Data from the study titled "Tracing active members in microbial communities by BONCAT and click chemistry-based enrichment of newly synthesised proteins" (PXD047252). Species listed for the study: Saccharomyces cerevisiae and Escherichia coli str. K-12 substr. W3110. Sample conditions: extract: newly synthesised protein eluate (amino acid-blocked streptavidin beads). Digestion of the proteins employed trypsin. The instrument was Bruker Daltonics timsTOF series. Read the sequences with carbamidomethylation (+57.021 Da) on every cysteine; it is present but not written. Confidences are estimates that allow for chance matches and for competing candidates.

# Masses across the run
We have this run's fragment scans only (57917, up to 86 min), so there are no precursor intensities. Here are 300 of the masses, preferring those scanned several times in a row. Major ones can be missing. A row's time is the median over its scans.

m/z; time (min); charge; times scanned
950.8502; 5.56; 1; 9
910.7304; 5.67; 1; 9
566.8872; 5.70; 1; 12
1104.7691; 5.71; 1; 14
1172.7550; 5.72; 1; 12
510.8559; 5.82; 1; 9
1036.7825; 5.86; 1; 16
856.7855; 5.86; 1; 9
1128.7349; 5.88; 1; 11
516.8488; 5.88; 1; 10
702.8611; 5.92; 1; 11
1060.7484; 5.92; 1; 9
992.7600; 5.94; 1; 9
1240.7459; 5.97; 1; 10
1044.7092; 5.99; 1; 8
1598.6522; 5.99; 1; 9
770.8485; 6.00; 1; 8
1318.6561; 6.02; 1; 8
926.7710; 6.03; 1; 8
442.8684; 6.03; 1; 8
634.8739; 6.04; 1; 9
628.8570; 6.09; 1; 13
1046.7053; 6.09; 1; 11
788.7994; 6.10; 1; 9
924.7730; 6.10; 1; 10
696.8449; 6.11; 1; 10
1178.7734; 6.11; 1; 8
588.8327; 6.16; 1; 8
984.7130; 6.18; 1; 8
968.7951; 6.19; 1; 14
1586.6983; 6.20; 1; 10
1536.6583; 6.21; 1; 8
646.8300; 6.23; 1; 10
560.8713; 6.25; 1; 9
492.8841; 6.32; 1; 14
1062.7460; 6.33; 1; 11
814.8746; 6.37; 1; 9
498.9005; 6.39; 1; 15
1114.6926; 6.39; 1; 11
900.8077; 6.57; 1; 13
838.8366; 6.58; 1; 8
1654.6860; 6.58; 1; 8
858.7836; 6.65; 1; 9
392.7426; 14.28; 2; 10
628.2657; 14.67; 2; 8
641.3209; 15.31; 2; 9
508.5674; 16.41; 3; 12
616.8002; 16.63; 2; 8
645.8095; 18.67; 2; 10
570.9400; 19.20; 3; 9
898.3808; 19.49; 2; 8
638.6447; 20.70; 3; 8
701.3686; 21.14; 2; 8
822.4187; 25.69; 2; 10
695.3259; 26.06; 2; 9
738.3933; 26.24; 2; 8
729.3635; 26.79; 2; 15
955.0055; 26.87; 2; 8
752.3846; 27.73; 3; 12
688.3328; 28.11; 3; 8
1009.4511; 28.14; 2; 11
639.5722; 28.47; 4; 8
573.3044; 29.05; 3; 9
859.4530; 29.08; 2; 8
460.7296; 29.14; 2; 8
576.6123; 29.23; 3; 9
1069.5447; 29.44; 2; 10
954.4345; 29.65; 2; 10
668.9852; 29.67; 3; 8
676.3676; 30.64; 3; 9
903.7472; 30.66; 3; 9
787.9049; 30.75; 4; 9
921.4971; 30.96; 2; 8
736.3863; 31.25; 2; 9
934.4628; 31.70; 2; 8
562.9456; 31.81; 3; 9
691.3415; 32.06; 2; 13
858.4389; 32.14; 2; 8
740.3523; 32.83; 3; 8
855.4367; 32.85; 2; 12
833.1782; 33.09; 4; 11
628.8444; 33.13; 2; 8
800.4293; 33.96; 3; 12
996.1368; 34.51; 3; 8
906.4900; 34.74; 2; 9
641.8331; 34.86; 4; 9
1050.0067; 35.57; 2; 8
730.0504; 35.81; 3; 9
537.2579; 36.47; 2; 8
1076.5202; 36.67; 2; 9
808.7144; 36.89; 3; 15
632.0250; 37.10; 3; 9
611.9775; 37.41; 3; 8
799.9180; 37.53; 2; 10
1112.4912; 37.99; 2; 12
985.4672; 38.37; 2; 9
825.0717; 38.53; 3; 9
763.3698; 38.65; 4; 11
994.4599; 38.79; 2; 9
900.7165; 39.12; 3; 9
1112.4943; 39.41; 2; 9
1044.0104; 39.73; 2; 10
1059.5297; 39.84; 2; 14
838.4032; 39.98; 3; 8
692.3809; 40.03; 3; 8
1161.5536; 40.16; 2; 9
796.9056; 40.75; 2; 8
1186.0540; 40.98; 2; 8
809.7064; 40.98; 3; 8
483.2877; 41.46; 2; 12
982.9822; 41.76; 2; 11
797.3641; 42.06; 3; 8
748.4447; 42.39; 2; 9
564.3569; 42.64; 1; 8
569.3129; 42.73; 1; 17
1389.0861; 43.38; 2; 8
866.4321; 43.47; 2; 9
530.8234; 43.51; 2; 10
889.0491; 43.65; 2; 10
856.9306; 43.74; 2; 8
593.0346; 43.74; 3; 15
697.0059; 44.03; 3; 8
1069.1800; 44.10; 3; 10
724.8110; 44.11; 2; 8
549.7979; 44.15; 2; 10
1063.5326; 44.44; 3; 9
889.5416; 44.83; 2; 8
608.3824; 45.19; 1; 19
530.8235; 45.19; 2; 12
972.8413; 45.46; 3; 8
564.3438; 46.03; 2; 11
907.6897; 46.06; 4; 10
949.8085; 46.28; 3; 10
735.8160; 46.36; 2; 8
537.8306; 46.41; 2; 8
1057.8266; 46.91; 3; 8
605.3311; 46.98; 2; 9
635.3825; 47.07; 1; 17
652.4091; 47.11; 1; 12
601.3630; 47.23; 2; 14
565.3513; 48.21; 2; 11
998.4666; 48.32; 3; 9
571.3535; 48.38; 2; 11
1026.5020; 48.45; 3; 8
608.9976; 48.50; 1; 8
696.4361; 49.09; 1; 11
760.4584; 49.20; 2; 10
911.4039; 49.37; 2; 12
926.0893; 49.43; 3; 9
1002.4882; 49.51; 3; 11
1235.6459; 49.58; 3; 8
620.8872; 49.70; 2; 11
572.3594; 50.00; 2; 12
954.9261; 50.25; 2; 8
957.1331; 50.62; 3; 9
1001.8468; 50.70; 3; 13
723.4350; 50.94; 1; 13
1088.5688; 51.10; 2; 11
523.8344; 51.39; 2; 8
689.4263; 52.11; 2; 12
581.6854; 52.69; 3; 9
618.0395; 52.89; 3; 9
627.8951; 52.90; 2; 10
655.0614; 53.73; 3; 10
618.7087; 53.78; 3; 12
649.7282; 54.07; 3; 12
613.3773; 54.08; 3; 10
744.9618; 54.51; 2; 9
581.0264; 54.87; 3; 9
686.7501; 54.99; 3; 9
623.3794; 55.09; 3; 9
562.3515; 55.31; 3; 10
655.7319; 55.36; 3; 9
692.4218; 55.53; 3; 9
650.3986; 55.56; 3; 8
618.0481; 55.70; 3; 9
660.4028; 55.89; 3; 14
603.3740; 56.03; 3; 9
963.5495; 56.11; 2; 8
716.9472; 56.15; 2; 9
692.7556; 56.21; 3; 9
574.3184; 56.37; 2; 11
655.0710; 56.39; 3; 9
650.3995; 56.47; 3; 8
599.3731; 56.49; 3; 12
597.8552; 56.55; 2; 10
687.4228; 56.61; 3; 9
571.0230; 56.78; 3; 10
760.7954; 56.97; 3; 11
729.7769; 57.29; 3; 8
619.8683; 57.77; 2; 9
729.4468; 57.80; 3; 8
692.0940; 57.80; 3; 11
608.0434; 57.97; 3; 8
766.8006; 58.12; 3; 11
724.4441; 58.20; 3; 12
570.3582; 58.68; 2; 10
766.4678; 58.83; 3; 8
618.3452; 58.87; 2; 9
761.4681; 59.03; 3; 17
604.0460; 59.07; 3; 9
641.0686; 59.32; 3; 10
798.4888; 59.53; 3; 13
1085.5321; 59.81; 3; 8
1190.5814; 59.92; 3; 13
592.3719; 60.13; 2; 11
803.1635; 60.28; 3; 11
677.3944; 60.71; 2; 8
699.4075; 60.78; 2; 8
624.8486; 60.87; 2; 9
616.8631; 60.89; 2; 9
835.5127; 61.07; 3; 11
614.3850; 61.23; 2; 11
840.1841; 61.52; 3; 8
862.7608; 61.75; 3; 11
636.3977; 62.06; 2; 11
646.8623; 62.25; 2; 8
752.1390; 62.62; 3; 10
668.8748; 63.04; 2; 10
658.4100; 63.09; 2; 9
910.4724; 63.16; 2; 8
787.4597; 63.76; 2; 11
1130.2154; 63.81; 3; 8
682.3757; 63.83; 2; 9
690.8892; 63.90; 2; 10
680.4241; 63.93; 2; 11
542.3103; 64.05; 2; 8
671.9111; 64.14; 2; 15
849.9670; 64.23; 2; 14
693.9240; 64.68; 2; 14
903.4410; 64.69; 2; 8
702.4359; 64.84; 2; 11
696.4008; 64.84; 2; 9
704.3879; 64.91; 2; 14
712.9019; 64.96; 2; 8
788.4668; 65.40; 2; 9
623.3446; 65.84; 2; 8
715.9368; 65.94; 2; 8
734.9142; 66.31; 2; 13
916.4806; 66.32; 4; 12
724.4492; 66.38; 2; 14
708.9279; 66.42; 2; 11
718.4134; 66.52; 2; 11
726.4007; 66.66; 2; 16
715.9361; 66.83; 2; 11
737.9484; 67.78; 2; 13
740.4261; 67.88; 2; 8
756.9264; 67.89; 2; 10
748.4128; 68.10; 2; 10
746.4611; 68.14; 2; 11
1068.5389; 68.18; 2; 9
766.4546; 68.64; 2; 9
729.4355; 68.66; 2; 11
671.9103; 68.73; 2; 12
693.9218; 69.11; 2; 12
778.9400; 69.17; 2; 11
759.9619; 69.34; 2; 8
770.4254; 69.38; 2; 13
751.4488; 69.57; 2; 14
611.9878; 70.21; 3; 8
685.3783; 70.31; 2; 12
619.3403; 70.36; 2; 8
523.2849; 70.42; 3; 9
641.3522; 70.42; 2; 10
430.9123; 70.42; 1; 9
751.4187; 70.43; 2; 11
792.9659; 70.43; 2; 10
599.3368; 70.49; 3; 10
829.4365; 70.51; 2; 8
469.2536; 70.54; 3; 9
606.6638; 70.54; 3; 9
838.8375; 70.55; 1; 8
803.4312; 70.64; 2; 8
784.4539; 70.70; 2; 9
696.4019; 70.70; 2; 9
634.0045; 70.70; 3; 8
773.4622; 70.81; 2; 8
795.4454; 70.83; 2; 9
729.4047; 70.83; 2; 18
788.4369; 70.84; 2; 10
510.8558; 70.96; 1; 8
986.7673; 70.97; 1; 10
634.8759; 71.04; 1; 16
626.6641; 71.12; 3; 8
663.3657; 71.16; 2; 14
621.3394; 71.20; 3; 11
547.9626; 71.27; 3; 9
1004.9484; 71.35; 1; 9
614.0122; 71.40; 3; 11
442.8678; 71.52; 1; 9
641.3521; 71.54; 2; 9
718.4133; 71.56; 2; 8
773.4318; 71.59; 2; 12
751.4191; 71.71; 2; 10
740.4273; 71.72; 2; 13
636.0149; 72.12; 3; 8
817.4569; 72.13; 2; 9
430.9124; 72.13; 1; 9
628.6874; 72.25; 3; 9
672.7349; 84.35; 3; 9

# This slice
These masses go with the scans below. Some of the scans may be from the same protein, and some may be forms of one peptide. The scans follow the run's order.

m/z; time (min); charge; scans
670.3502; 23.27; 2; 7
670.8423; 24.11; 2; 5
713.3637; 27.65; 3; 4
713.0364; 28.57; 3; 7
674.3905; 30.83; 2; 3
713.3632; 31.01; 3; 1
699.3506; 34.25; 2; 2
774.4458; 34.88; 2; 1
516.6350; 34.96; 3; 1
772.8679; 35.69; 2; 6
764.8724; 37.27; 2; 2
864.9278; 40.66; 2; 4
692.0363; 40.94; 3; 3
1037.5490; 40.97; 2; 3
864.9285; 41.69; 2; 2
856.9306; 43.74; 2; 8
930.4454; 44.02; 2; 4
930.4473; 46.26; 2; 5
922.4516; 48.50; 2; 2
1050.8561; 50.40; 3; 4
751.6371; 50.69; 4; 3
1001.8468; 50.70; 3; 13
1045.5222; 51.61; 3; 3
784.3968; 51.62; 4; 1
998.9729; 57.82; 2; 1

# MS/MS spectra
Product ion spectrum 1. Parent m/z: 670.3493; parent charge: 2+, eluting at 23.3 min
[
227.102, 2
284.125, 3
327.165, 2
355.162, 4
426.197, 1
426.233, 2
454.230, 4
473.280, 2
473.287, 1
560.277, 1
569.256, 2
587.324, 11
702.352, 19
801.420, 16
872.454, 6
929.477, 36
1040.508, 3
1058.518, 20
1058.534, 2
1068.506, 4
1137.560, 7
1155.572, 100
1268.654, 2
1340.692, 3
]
Peptide call: AIPEGAVDNGQLR, probability 99%
Labelled peaks:
- 473.280: y(4)
- 587.324: y(5)
- 702.352: y(6)
- 801.420: y(7)
- 872.454: y(8)
- 929.477: y(9)
- 1058.518: y(10)
- 1155.572: y(11)
- 1268.654: y(12)
- 1040.508: y(10)-H2O
- 1137.560: y(11)-H2O
- 227.102: internal PE
- 284.125: internal PEG
- 355.162: internal PEGA
- 454.230: internal PEGAV
- 569.256: internal PEGAVD

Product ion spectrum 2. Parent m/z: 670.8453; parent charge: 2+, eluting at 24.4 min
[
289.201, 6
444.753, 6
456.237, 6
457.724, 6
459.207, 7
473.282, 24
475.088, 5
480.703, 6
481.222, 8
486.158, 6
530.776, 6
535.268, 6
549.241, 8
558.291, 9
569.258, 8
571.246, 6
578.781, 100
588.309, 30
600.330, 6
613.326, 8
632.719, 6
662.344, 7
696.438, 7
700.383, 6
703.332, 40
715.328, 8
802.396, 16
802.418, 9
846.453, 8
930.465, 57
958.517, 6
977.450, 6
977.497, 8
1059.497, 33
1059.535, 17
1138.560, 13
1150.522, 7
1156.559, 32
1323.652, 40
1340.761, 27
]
Against scan 1, this peptide measures about 0.99 Da heavier. Shared peaks include scan 1's y(4). Shifted by that mass: scan 1's y(5) to 588.309, y(6) to 703.332, y(7) to 802.396, y(9) to 930.465, y(10) to 1059.497.
Peptide call: AIPEGAVDN[Deamidated]GQLR, probability 90%
Labelled peaks:
- 473.282: y(4)
- 588.309: y(5)
- 703.332: y(6)
- 802.396: y(7)
- 930.465: y(9)
- 1059.497: y(10)
- 1156.559: y(11)
- 578.781: y(11)++
- 1138.560: y(11)-H2O
- 569.258: internal PEGAVD

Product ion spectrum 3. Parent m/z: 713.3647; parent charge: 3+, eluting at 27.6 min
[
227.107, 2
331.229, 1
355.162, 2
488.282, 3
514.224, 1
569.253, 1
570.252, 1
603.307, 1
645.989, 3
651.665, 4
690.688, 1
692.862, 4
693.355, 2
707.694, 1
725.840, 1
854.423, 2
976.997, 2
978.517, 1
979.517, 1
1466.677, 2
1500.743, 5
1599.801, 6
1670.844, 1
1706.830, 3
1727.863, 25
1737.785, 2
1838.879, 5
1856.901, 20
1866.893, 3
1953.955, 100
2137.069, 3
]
Relative to scan 2, the neutral mass is about 797.40 Da heavier. Shifted by that mass: that scan's y(6) to 1500.743 (y(13) here), y(7) to 1599.801 (y(14) here), y(9) to 1727.863 (y(16) here), y(10) to 1856.901 (y(17) here), y(11) to 1953.955 (y(18) here).
Peptide call: AIPEGAVDNGQLRDVN[Deamidated]EAIR, probability 80% / AIPEGAVDN[Deamidated]GQLRDVNEAIR, probability 10%
Too few site-determining ions to place the modification firmly.
Labelled peaks, assuming the first:
- 488.282: y(4)
- 603.307: y(5)
- 693.355: y(12)++
- 1500.743: y(13)
- 1599.801: y(14)
- 1670.844: y(15)
- 1727.863: y(16)
- 1856.901: y(17)
- 1953.955: y(18)
- 1838.879: y(17)-H2O
- 707.694: precursor-NH3+++
- 355.162: internal PEGA
- 569.253: internal PEGAVD

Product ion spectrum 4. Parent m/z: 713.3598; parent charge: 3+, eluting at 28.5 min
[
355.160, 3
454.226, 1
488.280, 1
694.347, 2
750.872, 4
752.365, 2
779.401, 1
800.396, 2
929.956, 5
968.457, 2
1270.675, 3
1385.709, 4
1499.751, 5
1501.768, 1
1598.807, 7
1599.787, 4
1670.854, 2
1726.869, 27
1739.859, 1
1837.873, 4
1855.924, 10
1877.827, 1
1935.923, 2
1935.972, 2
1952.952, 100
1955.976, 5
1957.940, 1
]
Peptide call: AIPEGAVDN[Deamidated]GQLRDVNEAIR, probability 35%
Labelled peaks:
- 488.280: y(4)
- 1270.675: y(11)
- 1385.709: y(12)
- 750.872: y(13)++
- 1599.787: y(14)
- 800.396: y(14)++
- 1670.854: y(15)
- 1935.972: y(18)-H2O
- 968.457: y(18)-H2O++

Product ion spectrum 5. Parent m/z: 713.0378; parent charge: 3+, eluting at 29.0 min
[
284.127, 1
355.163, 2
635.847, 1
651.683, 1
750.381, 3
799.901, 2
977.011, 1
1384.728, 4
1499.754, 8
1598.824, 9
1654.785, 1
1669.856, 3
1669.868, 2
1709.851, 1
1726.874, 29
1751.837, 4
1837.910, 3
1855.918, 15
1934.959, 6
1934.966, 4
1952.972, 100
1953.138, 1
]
Compared with scan 1, this peptide measures about 797.41 Da heavier. Moved by the same mass: scan 1's y(5) to 1384.728 (y(12) here), y(6) to 1499.754 (y(13) here), y(7) to 1598.824 (y(14) here), y(8) to 1669.856 (y(15) here), y(9) to 1726.874 (y(16) here).
Peptide call: AIPEGAVDNGQLRDVNEAIR, probability 90%
Labelled peaks:
- 635.847: y(11)++
- 1384.728: y(12)
- 1499.754: y(13)
- 750.381: y(13)++
- 1598.824: y(14)
- 1669.856: y(15)
- 1726.874: y(16)
- 1855.918: y(17)
- 1952.972: y(18)
- 1709.851: y(16)-NH3
- 1837.910: y(17)-H2O
- 1934.966: y(18)-H2O
- 355.163: internal PEGA

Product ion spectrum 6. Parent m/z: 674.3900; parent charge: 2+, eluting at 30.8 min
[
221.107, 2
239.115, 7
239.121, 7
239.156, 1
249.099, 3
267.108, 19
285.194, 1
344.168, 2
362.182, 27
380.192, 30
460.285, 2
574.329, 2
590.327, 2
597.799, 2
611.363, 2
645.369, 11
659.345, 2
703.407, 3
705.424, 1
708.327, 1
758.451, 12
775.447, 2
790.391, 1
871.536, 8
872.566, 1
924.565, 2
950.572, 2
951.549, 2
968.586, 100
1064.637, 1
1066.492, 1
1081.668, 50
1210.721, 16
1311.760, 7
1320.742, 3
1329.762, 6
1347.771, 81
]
Peptide call: HELPLIANTIAR, probability 99%
Labelled peaks:
- 460.285: y(4)
- 574.329: y(5)
- 645.369: y(6)
- 758.451: y(7)
- 871.536: y(8)
- 968.586: y(9)
- 1081.668: y(10)
- 1210.721: y(11)
- 267.108: b(2)
- 380.192: b(3)
- 590.327: b(5)
- 703.407: b(6)
- 950.572: y(9)-H2O
- 951.549: y(9)-NH3
- 1064.637: y(10)-NH3
- 249.099: b(2)-H2O
- 362.182: b(3)-H2O
- 239.115: a(2)
- 1347.771: precursor

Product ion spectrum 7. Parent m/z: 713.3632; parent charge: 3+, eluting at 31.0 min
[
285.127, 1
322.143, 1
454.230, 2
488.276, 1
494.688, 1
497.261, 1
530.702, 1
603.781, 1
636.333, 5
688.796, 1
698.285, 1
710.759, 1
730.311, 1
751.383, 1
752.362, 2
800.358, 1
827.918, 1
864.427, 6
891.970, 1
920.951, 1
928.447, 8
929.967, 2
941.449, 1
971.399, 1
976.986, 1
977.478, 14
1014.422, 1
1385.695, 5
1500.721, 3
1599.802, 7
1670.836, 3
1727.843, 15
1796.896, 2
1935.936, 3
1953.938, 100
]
Compared with scan 5, this peptide measures about 0.98 Da heavier. Moved by the same mass, divided by the ion's charge: scan 5's y(11)++ to 636.333, y(12) to 1385.695, y(13) to 1500.721, y(14) to 1599.802, y(15) to 1670.836.
Peptide call: AIPEGAVDNGQLRDVN[Deamidated]EAIR, probability 70% / AIPEGAVDNGQ[Deamidated]LRDVNEAIR, probability 10% / AIPEGAVDN[Deamidated]GQLRDVNEAIR, probability 5%
Too few site-determining ions to place the modification firmly.
Labelled peaks, assuming the first:
- 488.276: y(4)
- 636.333: y(11)++
- 1385.695: y(12)
- 1500.721: y(13)
- 1599.802: y(14)
- 1670.836: y(15)
- 1727.843: y(16)
- 864.427: y(16)++
- 1953.938: y(18)
- 977.478: y(18)++
- 800.358: y(7)-NH3
- 1935.936: y(18)-H2O

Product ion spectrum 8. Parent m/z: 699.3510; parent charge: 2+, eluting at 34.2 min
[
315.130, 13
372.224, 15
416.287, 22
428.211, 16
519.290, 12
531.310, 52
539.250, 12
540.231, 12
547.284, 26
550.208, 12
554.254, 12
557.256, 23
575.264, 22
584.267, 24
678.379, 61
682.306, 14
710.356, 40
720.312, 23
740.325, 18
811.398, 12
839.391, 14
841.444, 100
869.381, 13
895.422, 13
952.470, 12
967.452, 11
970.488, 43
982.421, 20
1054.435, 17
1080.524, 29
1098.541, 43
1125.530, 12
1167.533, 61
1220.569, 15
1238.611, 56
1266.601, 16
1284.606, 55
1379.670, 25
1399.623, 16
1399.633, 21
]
Peptide call: IGEQEYFDKGVL, probability 99%
Labelled peaks:
- 416.287: y(4)
- 531.310: y(5)
- 678.379: y(6)
- 841.444: y(7)
- 970.488: y(8)
- 1098.541: y(9)
- 1284.606: y(11)
- 428.211: b(4)
- 557.256: b(5)
- 720.312: b(6)
- 982.421: b(8)
- 1167.533: b(10)
- 584.267: b(10)++
- 1266.601: b(11)
- 952.470: y(8)-H2O
- 1080.524: y(9)-H2O
- 539.250: b(5)-H2O
- 540.231: b(5)-NH3
- 575.264: b(10)-H2O++
- 315.130: internal GEQ
- 550.208: internal EQEY

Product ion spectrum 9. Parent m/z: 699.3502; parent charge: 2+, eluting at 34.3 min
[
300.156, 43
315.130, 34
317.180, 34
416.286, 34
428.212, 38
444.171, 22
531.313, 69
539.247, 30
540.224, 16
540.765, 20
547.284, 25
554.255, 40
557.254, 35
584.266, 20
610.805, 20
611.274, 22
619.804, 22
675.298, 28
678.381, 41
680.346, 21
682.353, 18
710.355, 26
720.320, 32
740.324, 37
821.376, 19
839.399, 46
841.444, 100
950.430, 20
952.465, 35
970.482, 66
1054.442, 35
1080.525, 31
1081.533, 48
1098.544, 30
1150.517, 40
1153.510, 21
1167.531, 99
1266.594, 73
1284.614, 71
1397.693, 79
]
The same precursor as scan 8 and at about the same time. The peaks in common include scan 8's b(11), y(4), y(5), y(6), y(7), y(8), y(9) and y(11).
Peptide call: IGEQEYFDKGVL, probability 99%
Labelled peaks:
- 416.286: y(4)
- 531.313: y(5)
- 678.381: y(6)
- 841.444: y(7)
- 970.482: y(8)
- 1098.544: y(9)
- 1284.614: y(11)
- 300.156: b(3)
- 428.212: b(4)
- 557.254: b(5)
- 720.320: b(6)
- 1167.531: b(10)
- 584.266: b(10)++
- 1266.594: b(11)
- 952.465: y(8)-H2O
- 1080.525: y(9)-H2O
- 540.765: y(9)-H2O++
- 539.247: b(5)-H2O
- 540.224: b(5)-NH3
- 1150.517: b(10)-NH3
- 1397.693: precursor
- 315.130: internal GEQ
- 444.171: internal GEQE

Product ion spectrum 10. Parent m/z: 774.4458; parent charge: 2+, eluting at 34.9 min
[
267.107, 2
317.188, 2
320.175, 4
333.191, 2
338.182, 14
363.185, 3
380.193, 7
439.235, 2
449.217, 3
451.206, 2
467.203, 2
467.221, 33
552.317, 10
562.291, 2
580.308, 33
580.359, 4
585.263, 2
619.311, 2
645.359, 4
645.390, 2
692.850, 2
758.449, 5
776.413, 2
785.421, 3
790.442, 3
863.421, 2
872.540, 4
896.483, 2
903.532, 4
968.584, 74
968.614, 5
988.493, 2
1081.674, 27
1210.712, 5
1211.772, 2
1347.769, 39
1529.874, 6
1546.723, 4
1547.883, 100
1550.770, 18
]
Relative to scan 6, this peptide measures about 200.11 Da heavier. Shared peaks include scan 6's y(6), y(7), y(9), y(10) and y(11). Moved by the same mass: scan 6's b(2) to 467.221 (b(4) here), b(3) to 580.308 (b(5) here), b(5) to 790.442 (b(7) here), b(6) to 903.532 (b(8) here).
Peptide call: SLHELPLIANTIAR, probability 90%
Labelled peaks:
- 645.359: y(6)
- 758.449: y(7)
- 968.584: y(9)
- 1081.674: y(10)
- 1210.712: y(11)
- 1347.769: y(12)
- 338.182: b(3)
- 467.221: b(4)
- 580.308: b(5)
- 790.442: b(7)
- 903.532: b(8)
- 320.175: b(3)-H2O
- 449.217: b(4)-H2O
- 562.291: b(5)-H2O
- 1547.883: precursor
- 267.107: internal HE
- 380.193: internal LHE

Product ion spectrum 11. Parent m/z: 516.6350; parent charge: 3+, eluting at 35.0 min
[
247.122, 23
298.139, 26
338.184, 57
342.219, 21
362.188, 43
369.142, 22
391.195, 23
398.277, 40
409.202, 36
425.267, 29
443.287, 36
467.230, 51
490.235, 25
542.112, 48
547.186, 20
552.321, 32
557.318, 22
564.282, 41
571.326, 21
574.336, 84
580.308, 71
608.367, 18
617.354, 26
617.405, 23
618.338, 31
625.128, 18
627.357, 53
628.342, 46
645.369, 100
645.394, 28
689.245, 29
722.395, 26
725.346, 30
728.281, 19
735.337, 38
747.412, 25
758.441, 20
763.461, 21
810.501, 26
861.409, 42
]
Same neutral mass as scan 10, in a different charge state and at about the same time. Recurring here: that scan's b(3), b(4), b(5), y(6) and y(7).
Peptide call: SLHELPLIANTIAR, probability 90%
Labelled peaks:
- 574.336: y(5)
- 645.369: y(6)
- 758.441: y(7)
- 338.184: b(3)
- 467.230: b(4)
- 580.308: b(5)
- 342.219: y(3)-NH3
- 627.357: y(6)-H2O
- 628.342: y(6)-NH3

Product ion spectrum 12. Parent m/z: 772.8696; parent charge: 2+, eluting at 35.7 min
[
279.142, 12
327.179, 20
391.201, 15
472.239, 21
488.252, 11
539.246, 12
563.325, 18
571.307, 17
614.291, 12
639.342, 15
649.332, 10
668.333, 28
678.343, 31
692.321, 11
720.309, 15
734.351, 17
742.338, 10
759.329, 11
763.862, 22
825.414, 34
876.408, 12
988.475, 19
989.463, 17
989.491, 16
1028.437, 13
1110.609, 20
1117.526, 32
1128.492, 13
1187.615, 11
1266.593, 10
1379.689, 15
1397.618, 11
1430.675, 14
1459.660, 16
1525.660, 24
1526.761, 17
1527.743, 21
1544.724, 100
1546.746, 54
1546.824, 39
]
Relative to scan 8, this peptide measures about 147.04 Da heavier. Shared peaks include that scan's b(6) and b(11). Shifted by that mass: scan 8's y(4) to 563.325 (y(5) here), y(5) to 678.343 (y(6) here), y(6) to 825.414 (y(7) here), y(7) to 988.475 (y(8) here), y(8) to 1117.526 (y(9) here).
Peptide call: IGEQEYFDKGVLM[Oxidation], probability 99%
Labelled peaks:
- 279.142: y(2)
- 563.325: y(5)
- 678.343: y(6)
- 825.414: y(7)
- 988.475: y(8)
- 1117.526: y(9)
- 720.309: b(6)
- 1266.593: b(11)
- 1379.689: b(12)
- 614.291: y(10)-H2O++
- 539.246: b(5)-H2O
- 692.321: a(6)
- 763.862: precursor-H2O++
- 1544.724: precursor

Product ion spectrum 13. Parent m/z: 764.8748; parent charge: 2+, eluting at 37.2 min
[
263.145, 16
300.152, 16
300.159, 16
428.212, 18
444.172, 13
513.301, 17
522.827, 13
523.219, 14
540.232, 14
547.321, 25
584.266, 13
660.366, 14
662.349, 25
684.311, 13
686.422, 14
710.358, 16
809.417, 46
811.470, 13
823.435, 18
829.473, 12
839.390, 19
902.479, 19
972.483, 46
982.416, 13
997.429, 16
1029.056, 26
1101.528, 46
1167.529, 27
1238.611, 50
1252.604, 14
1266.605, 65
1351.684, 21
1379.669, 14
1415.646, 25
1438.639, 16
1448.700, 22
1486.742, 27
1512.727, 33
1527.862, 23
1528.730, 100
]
Relative to scan 12, this peptide measures about 15.99 Da lighter. The peaks in common include scan 12's b(11) and b(12). Shifted by that mass: that scan's y(2) to 263.145, y(6) to 662.349, y(7) to 809.417, y(8) to 972.483, y(9) to 1101.528.
Peptide call: IGEQEYFDKGVLM, probability 99%
Labelled peaks:
- 263.145: y(2)
- 547.321: y(5)
- 662.349: y(6)
- 809.417: y(7)
- 972.483: y(8)
- 1101.528: y(9)
- 1415.646: y(12)
- 300.152: b(3)
- 428.212: b(4)
- 982.416: b(8)
- 1167.529: b(10)
- 584.266: b(10)++
- 1266.605: b(11)
- 1379.669: b(12)
- 540.232: b(5)-NH3
- 1351.684: a(12)
- 1528.730: precursor
- 444.172: internal GEQE

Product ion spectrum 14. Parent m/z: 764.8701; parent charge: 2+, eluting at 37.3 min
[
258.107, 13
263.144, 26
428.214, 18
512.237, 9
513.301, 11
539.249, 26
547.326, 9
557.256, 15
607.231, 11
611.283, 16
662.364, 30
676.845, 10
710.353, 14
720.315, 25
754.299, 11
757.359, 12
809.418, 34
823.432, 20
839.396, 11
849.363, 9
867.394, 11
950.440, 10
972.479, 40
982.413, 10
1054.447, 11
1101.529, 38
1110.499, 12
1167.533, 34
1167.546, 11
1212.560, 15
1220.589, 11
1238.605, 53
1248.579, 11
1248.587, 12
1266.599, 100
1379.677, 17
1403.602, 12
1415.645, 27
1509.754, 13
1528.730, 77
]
Same precursor as scan 13 and at about the same time. Shared peaks include that scan's b(12), y(2), y(5), y(6), y(7), y(8), y(9) and y(12).
Peptide call: IGEQEYFDKGVLM, probability 99%
Labelled peaks:
- 263.144: y(2)
- 547.326: y(5)
- 662.364: y(6)
- 809.418: y(7)
- 972.479: y(8)
- 1101.529: y(9)
- 1415.645: y(12)
- 428.214: b(4)
- 557.256: b(5)
- 720.315: b(6)
- 867.394: b(7)
- 982.413: b(8)
- 1110.499: b(9)
- 1167.533: b(10)
- 1266.599: b(11)
- 1379.677: b(12)
- 1212.560: y(10)-NH3
- 539.249: b(5)-H2O
- 849.363: b(7)-H2O
- 1248.587: b(11)-H2O
- 839.396: a(7)
- 1238.605: a(11)
- 1528.730: precursor
- 258.107: internal EQ

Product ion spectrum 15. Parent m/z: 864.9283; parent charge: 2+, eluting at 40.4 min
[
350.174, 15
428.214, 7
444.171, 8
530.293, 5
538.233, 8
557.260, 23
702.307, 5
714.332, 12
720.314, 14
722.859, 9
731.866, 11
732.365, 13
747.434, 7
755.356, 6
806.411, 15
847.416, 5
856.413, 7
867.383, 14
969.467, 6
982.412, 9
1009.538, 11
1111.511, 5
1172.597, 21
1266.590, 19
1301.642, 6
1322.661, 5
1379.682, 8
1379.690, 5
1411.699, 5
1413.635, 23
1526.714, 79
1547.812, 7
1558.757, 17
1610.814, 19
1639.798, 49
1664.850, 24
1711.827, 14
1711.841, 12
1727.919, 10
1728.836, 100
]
Against scan 12, this peptide measures about 184.12 Da heavier. Recurring here: that scan's b(6), b(11) and b(12). Moved by the same mass: that scan's y(5) to 747.434 (y(7) here), y(7) to 1009.538 (y(9) here), y(8) to 1172.597 (y(10) here), y(9) to 1301.642 (y(11) here).
Peptide call: IGEQEYFDKGVLM[Oxidation]IA, probability 99%
Labelled peaks:
- 350.174: y(3)
- 747.434: y(7)
- 1009.538: y(9)
- 1172.597: y(10)
- 1301.642: y(11)
- 1558.757: y(13)
- 428.214: b(4)
- 557.260: b(5)
- 720.314: b(6)
- 867.383: b(7)
- 982.412: b(8)
- 1266.590: b(11)
- 1379.682: b(12)
- 1526.714: b(13)
- 1639.798: b(14)
- 1411.699: y(12)-H2O
- 702.307: b(6)-H2O
- 755.356: b(13)-NH3++
- 856.413: precursor-NH3++
- 1728.836: precursor
- 444.171: internal GEQE

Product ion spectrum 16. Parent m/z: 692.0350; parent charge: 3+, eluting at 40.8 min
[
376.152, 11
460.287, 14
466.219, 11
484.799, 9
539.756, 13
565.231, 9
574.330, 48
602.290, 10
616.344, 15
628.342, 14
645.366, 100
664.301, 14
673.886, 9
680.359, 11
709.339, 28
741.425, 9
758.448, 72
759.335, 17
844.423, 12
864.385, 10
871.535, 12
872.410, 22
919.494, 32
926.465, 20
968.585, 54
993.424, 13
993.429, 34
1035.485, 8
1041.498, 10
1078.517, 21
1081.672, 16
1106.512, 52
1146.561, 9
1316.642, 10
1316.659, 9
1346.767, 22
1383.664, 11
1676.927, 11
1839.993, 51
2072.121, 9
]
Against scan 11, this peptide measures about 526.20 Da heavier. Recurring here: that scan's y(5), y(6) and y(7). Moved by the same mass: scan 11's b(3) to 864.385 (b(7) here), b(4) to 993.429 (b(8) here), b(5) to 1106.512 (b(9) here).
Peptide call: AYYESLHELPLIANTIAR, probability 99%
Labelled peaks:
- 460.287: y(4)
- 574.330: y(5)
- 645.366: y(6)
- 758.448: y(7)
- 871.535: y(8)
- 968.585: y(9)
- 484.799: y(9)++
- 1081.672: y(10)
- 1676.927: y(15)
- 1839.993: y(16)
- 864.385: b(7)
- 993.429: b(8)
- 1106.512: b(9)
- 602.290: b(10)++
- 1316.659: b(11)
- 628.342: y(6)-NH3
- 741.425: y(7)-NH3
- 1078.517: a(9)

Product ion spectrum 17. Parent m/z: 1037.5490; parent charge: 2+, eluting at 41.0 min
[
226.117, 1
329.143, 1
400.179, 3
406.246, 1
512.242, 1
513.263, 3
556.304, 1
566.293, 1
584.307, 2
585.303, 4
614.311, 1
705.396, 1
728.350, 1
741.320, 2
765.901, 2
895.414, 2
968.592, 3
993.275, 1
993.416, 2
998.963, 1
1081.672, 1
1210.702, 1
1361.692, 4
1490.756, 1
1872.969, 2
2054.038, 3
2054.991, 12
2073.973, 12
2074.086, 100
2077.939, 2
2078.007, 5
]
The same neutral mass as scan 16, in a different charge state and at about the same time. The peaks in common include that scan's b(8), y(9) and y(10).
Peptide call: AYYESLHELPLIANTIAR, probability 60%
Labelled peaks:
- 968.592: y(9)
- 1081.672: y(10)
- 1210.702: y(11)
- 993.416: b(8)
- 2074.086: precursor

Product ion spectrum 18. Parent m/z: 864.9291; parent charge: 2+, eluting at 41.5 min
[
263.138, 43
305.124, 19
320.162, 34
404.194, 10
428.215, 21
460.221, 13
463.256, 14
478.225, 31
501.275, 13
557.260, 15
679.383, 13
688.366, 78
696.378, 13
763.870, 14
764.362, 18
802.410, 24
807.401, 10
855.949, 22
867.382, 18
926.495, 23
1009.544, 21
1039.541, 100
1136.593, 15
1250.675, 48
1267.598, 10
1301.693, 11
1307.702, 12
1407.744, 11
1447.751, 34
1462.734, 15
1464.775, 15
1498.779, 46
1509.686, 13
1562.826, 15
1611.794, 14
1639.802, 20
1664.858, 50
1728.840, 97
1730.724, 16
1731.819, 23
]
Same precursor as scan 15. Recurring here: scan 15's b(4), b(5), b(7), b(14) and y(9).
Peptide call: IGEQEYFDKGVLM[Oxidation]IA, probability 85%
Labelled peaks:
- 463.256: y(4)
- 1009.544: y(9)
- 428.215: b(4)
- 557.260: b(5)
- 867.382: b(7)
- 763.870: b(13)++
- 1639.802: b(14)
- 1462.734: b(13)-CH4SO
- 1509.686: b(13)-NH3

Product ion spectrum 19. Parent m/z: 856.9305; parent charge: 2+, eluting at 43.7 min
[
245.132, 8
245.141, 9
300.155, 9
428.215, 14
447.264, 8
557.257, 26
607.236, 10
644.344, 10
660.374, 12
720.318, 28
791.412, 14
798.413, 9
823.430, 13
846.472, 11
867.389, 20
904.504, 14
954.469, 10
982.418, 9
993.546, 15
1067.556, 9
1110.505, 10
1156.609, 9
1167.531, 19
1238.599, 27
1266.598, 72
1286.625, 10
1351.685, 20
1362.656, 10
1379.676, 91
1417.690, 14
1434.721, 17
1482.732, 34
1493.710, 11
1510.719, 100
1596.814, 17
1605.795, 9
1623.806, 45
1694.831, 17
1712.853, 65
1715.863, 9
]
Relative to scan 15, the neutral mass is about 16.00 Da lighter. Shared peaks include that scan's b(4), b(5), b(6), b(7), b(8), b(11) and b(12). Moved by the same mass: that scan's b(13) to 1510.719, b(14) to 1623.806, y(9) to 993.546, y(10) to 1156.609.
Peptide call: IGEQEYFDKGVLMIA, probability 99%
Labelled peaks:
- 447.264: y(4)
- 846.472: y(8)
- 993.546: y(9)
- 1156.609: y(10)
- 300.155: b(3)
- 428.215: b(4)
- 557.257: b(5)
- 720.318: b(6)
- 867.389: b(7)
- 982.418: b(8)
- 1110.505: b(9)
- 1167.531: b(10)
- 1266.598: b(11)
- 1379.676: b(12)
- 1510.719: b(13)
- 1623.806: b(14)
- 1362.656: b(12)-NH3
- 1493.710: b(13)-NH3
- 1605.795: b(14)-H2O
- 1238.599: a(11)
- 1351.685: a(12)
- 1482.732: a(13)
- 1712.853: precursor
- 245.132: internal LM

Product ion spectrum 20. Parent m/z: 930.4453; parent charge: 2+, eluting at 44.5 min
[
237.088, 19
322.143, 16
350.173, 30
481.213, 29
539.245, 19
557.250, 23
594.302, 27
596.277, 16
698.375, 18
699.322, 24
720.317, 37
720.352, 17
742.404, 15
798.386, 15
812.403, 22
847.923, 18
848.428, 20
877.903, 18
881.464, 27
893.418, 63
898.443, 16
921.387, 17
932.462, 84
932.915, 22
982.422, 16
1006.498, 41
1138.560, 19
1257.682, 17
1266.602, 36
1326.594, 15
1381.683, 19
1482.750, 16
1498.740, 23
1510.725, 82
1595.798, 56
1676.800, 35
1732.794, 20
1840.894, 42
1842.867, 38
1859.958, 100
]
Relative to scan 15, the neutral mass is about 131.03 Da heavier. Shared peaks include scan 15's b(5), b(6), b(8) and b(11). Moved by the same mass: scan 15's b(12) to 1510.725 (b(13) here), y(3) to 481.213 (y(4) here).
Peptide call: IGEQEYFDKGVLMIAM[Oxidation], probability 99%
Labelled peaks:
- 237.088: y(2)
- 350.173: y(3)
- 481.213: y(4)
- 594.302: y(5)
- 557.250: b(5)
- 720.317: b(6)
- 982.422: b(8)
- 1266.602: b(11)
- 1510.725: b(13)
- 812.403: b(14)++
- 847.923: b(15)++
- 539.245: b(5)-H2O
- 898.443: precursor-CH4SO++
- 848.428: b(15)++ isotope

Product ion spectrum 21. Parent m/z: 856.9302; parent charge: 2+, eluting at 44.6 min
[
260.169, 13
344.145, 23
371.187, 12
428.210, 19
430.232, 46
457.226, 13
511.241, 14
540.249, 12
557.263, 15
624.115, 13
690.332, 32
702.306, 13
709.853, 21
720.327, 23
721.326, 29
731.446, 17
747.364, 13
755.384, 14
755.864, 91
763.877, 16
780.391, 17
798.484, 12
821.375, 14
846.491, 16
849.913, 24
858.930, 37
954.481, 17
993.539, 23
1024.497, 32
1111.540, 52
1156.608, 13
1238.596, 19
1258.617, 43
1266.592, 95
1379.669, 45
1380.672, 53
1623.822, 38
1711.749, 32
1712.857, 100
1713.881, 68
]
The same precursor as scan 19. Shared peaks include scan 19's b(5), b(6), b(11), b(12), b(14), y(8), y(9) and y(10).
Peptide call: IGEQEYFDKGVLMIA, probability 99%
Labelled peaks:
- 731.446: y(7)
- 846.491: y(8)
- 993.539: y(9)
- 1156.608: y(10)
- 428.210: b(4)
- 557.263: b(5)
- 720.327: b(6)
- 1266.592: b(11)
- 1379.669: b(12)
- 755.864: b(13)++
- 1623.822: b(14)
- 702.306: b(6)-H2O
- 747.364: b(13)-NH3++
- 1238.596: a(11)
- 1712.857: precursor
- 1380.672: b(12) isotope

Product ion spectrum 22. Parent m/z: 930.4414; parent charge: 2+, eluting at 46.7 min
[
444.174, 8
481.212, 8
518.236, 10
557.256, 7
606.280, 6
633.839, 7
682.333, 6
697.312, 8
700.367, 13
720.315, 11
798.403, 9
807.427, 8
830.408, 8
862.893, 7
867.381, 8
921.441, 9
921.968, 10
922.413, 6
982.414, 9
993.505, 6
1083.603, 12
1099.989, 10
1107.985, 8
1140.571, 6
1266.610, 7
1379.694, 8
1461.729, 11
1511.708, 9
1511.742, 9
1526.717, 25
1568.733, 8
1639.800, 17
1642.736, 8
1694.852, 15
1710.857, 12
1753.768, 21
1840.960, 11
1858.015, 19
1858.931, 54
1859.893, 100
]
Same precursor as scan 20, but 2 min later. A modification may sit on another residue here, which would move the fragments between the two sites. Shared peaks include scan 20's b(5), b(6), b(8), b(11) and y(4).
Peptide call: IGEQEYFDKGVLM[Oxidation]IAM, probability 98%
Labelled peaks:
- 481.212: y(4)
- 993.505: y(9)
- 1140.571: y(10)
- 557.256: b(5)
- 720.315: b(6)
- 867.381: b(7)
- 982.414: b(8)
- 1266.610: b(11)
- 1379.694: b(12)
- 1526.717: b(13)
- 1639.800: b(14)
- 1710.857: b(15)
- 921.441: precursor-H2O++
- 1859.893: precursor
- 444.174: internal GEQE

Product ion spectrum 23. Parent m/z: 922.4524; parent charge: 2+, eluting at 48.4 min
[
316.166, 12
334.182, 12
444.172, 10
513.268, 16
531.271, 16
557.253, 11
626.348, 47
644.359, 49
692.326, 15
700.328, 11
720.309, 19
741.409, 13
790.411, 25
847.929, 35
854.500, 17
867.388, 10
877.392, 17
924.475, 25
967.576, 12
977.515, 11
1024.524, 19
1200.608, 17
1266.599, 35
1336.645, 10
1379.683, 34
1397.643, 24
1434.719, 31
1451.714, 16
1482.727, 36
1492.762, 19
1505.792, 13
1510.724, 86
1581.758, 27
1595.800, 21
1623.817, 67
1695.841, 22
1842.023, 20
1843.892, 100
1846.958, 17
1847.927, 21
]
Relative to scan 22, this peptide measures about 15.98 Da lighter. The peaks in common include that scan's b(5), b(7), b(11) and b(12). Shifted by that mass: scan 22's b(13) to 1510.724, b(14) to 1623.817, y(9) to 977.515.
Peptide call: IGEQEYFDKGVLMIAM, probability 99%
Labelled peaks:
- 334.182: y(3)
- 977.515: y(9)
- 557.253: b(5)
- 867.388: b(7)
- 1266.599: b(11)
- 1379.683: b(12)
- 1510.724: b(13)
- 1623.817: b(14)
- 847.929: b(15)++
- 316.166: y(3)-H2O
- 700.328: y(12)-NH3++
- 1482.727: a(13)
- 1843.892: precursor
- 444.172: internal GEQE

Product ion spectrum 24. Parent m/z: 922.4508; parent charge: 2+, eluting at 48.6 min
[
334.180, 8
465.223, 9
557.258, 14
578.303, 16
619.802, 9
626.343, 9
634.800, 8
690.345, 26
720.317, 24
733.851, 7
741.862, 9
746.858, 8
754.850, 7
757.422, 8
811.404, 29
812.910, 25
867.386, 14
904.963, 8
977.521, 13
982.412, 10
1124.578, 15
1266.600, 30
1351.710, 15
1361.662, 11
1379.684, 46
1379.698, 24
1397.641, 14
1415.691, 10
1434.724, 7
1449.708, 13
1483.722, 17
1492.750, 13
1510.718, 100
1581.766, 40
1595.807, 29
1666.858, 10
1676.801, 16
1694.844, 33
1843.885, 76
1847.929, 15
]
The same precursor as scan 23 and at about the same time. Shared peaks include scan 23's b(5), b(7), b(11), b(12), b(13), y(3) and y(9).
Peptide call: IGEQEYFDKGVLMIAM, probability 99%
Labelled peaks:
- 334.180: y(3)
- 465.223: y(4)
- 578.303: y(5)
- 977.521: y(9)
- 1124.578: y(10)
- 557.258: b(5)
- 720.317: b(6)
- 867.386: b(7)
- 982.412: b(8)
- 1266.600: b(11)
- 1379.684: b(12)
- 690.345: b(12)++
- 1510.718: b(13)
- 1694.844: b(15)
- 1361.662: b(12)-H2O
- 746.858: b(13)-H2O++
- 1666.858: a(15)
- 1843.885: precursor

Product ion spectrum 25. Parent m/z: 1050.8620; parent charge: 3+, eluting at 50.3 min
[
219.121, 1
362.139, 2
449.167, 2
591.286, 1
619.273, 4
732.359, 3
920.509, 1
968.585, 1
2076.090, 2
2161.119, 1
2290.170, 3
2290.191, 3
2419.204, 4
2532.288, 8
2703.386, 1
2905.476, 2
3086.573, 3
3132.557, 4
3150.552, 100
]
Peptide call: M[Oxidation]VDSGIIEESAYYESLHELPLIANTIAR, probability 90%
Labelled peaks:
- 968.585: y(9)
- 920.509: y(16)++
- 2161.119: y(19)
- 2290.170: y(20)
- 2419.204: y(21)
- 2532.288: y(22)
- 362.139: b(3)
- 449.167: b(4)
- 619.273: b(6)
- 732.359: b(7)
- 3150.552: precursor

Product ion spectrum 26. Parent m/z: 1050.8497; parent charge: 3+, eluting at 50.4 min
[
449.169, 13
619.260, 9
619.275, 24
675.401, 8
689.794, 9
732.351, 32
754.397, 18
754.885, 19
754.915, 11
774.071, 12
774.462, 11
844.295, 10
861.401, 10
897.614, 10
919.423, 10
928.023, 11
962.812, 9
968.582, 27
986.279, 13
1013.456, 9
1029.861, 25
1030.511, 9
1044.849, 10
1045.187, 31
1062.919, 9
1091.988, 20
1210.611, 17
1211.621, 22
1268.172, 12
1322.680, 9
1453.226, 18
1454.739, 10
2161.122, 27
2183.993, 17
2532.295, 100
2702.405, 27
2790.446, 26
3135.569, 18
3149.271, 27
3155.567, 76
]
The same precursor as scan 25 and at about the same time. The peaks in common include scan 25's b(4), b(6), b(7), y(9), y(19) and y(22).
Peptide call: M[Oxidation]VDSGIIEESAYYESLHELPLIANTIAR, probability 75%
Labelled peaks:
- 968.582: y(9)
- 2161.122: y(19)
- 2532.295: y(22)
- 2702.405: y(24)
- 449.169: b(4)
- 619.275: b(6)
- 732.351: b(7)
- 861.401: b(8)
- 1091.988: b(19)++
- 1453.226: b(26)++
- 1044.849: precursor-H2O+++
- 1045.187: precursor-NH3+++

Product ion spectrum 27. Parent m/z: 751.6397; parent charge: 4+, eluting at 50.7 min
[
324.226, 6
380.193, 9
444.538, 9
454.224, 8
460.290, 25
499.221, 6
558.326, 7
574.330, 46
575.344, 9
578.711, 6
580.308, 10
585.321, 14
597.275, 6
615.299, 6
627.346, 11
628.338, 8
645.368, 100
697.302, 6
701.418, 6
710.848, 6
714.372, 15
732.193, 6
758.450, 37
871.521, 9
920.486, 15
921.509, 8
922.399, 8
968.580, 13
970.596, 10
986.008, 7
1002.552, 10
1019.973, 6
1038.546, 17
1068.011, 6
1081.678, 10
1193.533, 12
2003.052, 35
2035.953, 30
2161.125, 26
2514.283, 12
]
Relative to scan 16, the neutral mass is about 929.45 Da heavier. Shared peaks include that scan's y(4), y(5), y(6), y(7), y(8), y(9) and y(10). Shifted by that mass: scan 16's b(9) to 2035.953 (b(18) here).
Peptide call: VDSGIIEESAYYESLHELPLIANTIAR, probability 90%
Labelled peaks:
- 460.290: y(4)
- 574.330: y(5)
- 645.368: y(6)
- 758.450: y(7)
- 871.521: y(8)
- 968.580: y(9)
- 1081.678: y(10)
- 920.486: y(16)++
- 2003.052: y(17)
- 2161.125: y(19)
- 585.321: b(6)
- 714.372: b(7)
- 2035.953: b(18)
- 627.346: y(6)-H2O
- 628.338: y(6)-NH3
- 2514.283: y(22)-H2O
- 454.224: b(5)-H2O
- 324.226: internal LPL
- 380.193: internal LHE

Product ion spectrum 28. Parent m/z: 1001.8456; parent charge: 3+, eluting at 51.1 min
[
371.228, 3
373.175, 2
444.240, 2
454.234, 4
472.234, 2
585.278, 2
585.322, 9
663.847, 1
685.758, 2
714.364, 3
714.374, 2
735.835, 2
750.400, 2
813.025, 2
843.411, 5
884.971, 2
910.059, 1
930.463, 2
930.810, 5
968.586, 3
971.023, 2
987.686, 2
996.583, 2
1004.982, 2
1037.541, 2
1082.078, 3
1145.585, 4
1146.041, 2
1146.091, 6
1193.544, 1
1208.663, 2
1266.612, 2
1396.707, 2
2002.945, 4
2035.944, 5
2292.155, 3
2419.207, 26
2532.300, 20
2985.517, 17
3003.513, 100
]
The same neutral mass as scan 27, at another charge and at about the same time. The peaks in common include scan 27's b(6), b(7), b(18) and y(9).
Peptide call: VDSGIIEESAYYESLHELPLIANTIAR, probability 60%
Labelled peaks:
- 968.586: y(9)
- 1037.541: y(18)++
- 1145.585: y(20)++
- 2419.207: y(21)
- 2532.300: y(22)
- 472.234: b(5)
- 585.322: b(6)
- 714.364: b(7)
- 843.411: b(8)
- 2035.944: b(18)
- 3003.513: precursor
- 371.228: internal SGII
- 1146.091: y(20)++ isotope

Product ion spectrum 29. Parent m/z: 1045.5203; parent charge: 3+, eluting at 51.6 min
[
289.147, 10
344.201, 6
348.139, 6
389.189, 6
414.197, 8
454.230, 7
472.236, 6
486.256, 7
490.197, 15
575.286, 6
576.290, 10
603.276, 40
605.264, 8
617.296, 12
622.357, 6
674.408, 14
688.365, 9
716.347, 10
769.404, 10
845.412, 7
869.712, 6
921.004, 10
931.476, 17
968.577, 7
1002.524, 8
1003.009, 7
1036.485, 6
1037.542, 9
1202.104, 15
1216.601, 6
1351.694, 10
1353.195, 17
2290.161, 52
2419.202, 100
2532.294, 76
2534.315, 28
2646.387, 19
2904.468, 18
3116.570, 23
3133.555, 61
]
Relative to scan 25, this peptide measures about 16.03 Da lighter. Recurring here: that scan's y(9), y(20), y(21) and y(22).
Peptide call: MVDSGIIEESAYYESLHELPLIANTIAR, probability 90%
Labelled peaks:
- 968.577: y(9)
- 1037.542: y(18)++
- 2290.161: y(20)
- 2419.202: y(21)
- 2532.294: y(22)
- 1351.694: y(24)++
- 2904.468: y(26)
- 490.197: b(5)
- 603.276: b(6)
- 845.412: b(8)
- 575.286: a(6)

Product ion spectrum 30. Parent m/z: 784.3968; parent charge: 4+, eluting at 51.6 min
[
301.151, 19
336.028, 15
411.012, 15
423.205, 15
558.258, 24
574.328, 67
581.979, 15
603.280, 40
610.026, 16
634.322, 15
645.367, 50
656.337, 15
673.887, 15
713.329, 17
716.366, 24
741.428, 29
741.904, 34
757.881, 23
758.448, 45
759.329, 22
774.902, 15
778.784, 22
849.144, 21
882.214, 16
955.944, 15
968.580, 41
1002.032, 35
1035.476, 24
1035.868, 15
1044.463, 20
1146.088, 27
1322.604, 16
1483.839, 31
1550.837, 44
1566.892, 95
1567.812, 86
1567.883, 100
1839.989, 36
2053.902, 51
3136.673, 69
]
Compared with scan 25, the neutral mass is about 16.01 Da lighter. The peaks in common include scan 25's y(9). Shifted by that mass: that scan's b(6) to 603.280, b(7) to 716.366.
Peptide call: MVDSGIIEESAYYESLHELPLIANTIAR, probability 90%
Labelled peaks:
- 574.328: y(5)
- 645.367: y(6)
- 758.448: y(7)
- 968.580: y(9)
- 1839.989: y(16)
- 1002.032: y(17)++
- 603.280: b(6)
- 716.366: b(7)
- 2053.902: b(18)
- 741.428: y(7)-NH3

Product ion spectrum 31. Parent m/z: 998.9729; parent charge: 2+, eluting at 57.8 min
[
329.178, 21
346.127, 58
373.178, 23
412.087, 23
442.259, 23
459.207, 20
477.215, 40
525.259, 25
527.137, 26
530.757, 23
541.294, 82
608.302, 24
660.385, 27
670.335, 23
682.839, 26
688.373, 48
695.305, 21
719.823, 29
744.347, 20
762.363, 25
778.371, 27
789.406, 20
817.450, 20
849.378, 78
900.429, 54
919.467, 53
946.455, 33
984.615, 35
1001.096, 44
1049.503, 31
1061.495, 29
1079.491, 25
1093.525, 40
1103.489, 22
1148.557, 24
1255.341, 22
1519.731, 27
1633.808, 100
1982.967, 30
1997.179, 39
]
Peptide call: AGVELAFETMVDSGIIEES, probability 90%
Labelled peaks:
- 477.215: y(4)
- 849.378: y(8)
- 1079.491: y(10)
- 541.294: b(6)
- 688.373: b(7)
- 1049.503: b(10)
- 1148.557: b(11)
- 1633.808: b(16)
- 346.127: y(3)-H2O
- 459.207: y(4)-H2O
- 900.429: b(9)-H2O

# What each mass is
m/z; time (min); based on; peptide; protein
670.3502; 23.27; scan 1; AIPEGAVDNGQLR; ilvC
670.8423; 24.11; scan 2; AIPEGAVDN[Deamidated]GQLR; ilvC
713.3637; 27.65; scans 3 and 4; AIPEGAVDNGQLRDVN[Deamidated]EAIR (site uncertain); ilvC
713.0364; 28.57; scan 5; AIPEGAVDNGQLRDVNEAIR; ilvC
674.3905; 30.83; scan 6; HELPLIANTIAR; ilvC
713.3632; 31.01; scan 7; AIPEGAVDNGQLRDVN[Deamidated]EAIR (site uncertain); ilvC
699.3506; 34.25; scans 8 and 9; IGEQEYFDKGVL; ilvC
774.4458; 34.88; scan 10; SLHELPLIANTIAR; ilvC
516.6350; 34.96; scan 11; SLHELPLIANTIAR; ilvC
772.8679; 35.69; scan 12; IGEQEYFDKGVLM[Oxidation]; ilvC
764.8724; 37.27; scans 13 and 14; IGEQEYFDKGVLM; ilvC
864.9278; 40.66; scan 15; IGEQEYFDKGVLM[Oxidation]IA; ilvC
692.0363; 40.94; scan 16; AYYESLHELPLIANTIAR; ilvC
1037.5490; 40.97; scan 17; AYYESLHELPLIANTIAR (uncertain); ilvC, if the peptide is right
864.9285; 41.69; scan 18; IGEQEYFDKGVLM[Oxidation]IA; ilvC
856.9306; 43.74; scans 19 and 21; IGEQEYFDKGVLMIA; ilvC
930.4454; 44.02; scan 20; IGEQEYFDKGVLMIAM[Oxidation]; ilvC
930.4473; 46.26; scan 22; IGEQEYFDKGVLM[Oxidation]IAM; ilvC
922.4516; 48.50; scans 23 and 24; IGEQEYFDKGVLMIAM; ilvC
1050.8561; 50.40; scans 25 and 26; M[Oxidation]VDSGIIEESAYYESLHELPLIANTIAR; ilvC
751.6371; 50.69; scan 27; VDSGIIEESAYYESLHELPLIANTIAR; ilvC
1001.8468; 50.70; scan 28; VDSGIIEESAYYESLHELPLIANTIAR (uncertain); ilvC, if the peptide is right
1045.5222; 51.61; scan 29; MVDSGIIEESAYYESLHELPLIANTIAR; ilvC
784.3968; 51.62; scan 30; MVDSGIIEESAYYESLHELPLIANTIAR; ilvC
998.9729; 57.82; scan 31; AGVELAFETMVDSGIIEES; ilvC

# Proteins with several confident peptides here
- Scans 1, 2, 3, 5, 6, 7, 8, 9, 10, 11, 12, 13, 14, 15, 16, 18, 19, 20, 21, 22, 23, 24, 25, 27, 29, 30 and 31: 12 peptides of Ketol-acid reductoisomerase (NADP(+)) (ilvC, P05793). These scans cover residues 349-364, 367-403 and 447-466 of its 491 residues. Scans 4, 17, 26 and 28 may belong here too.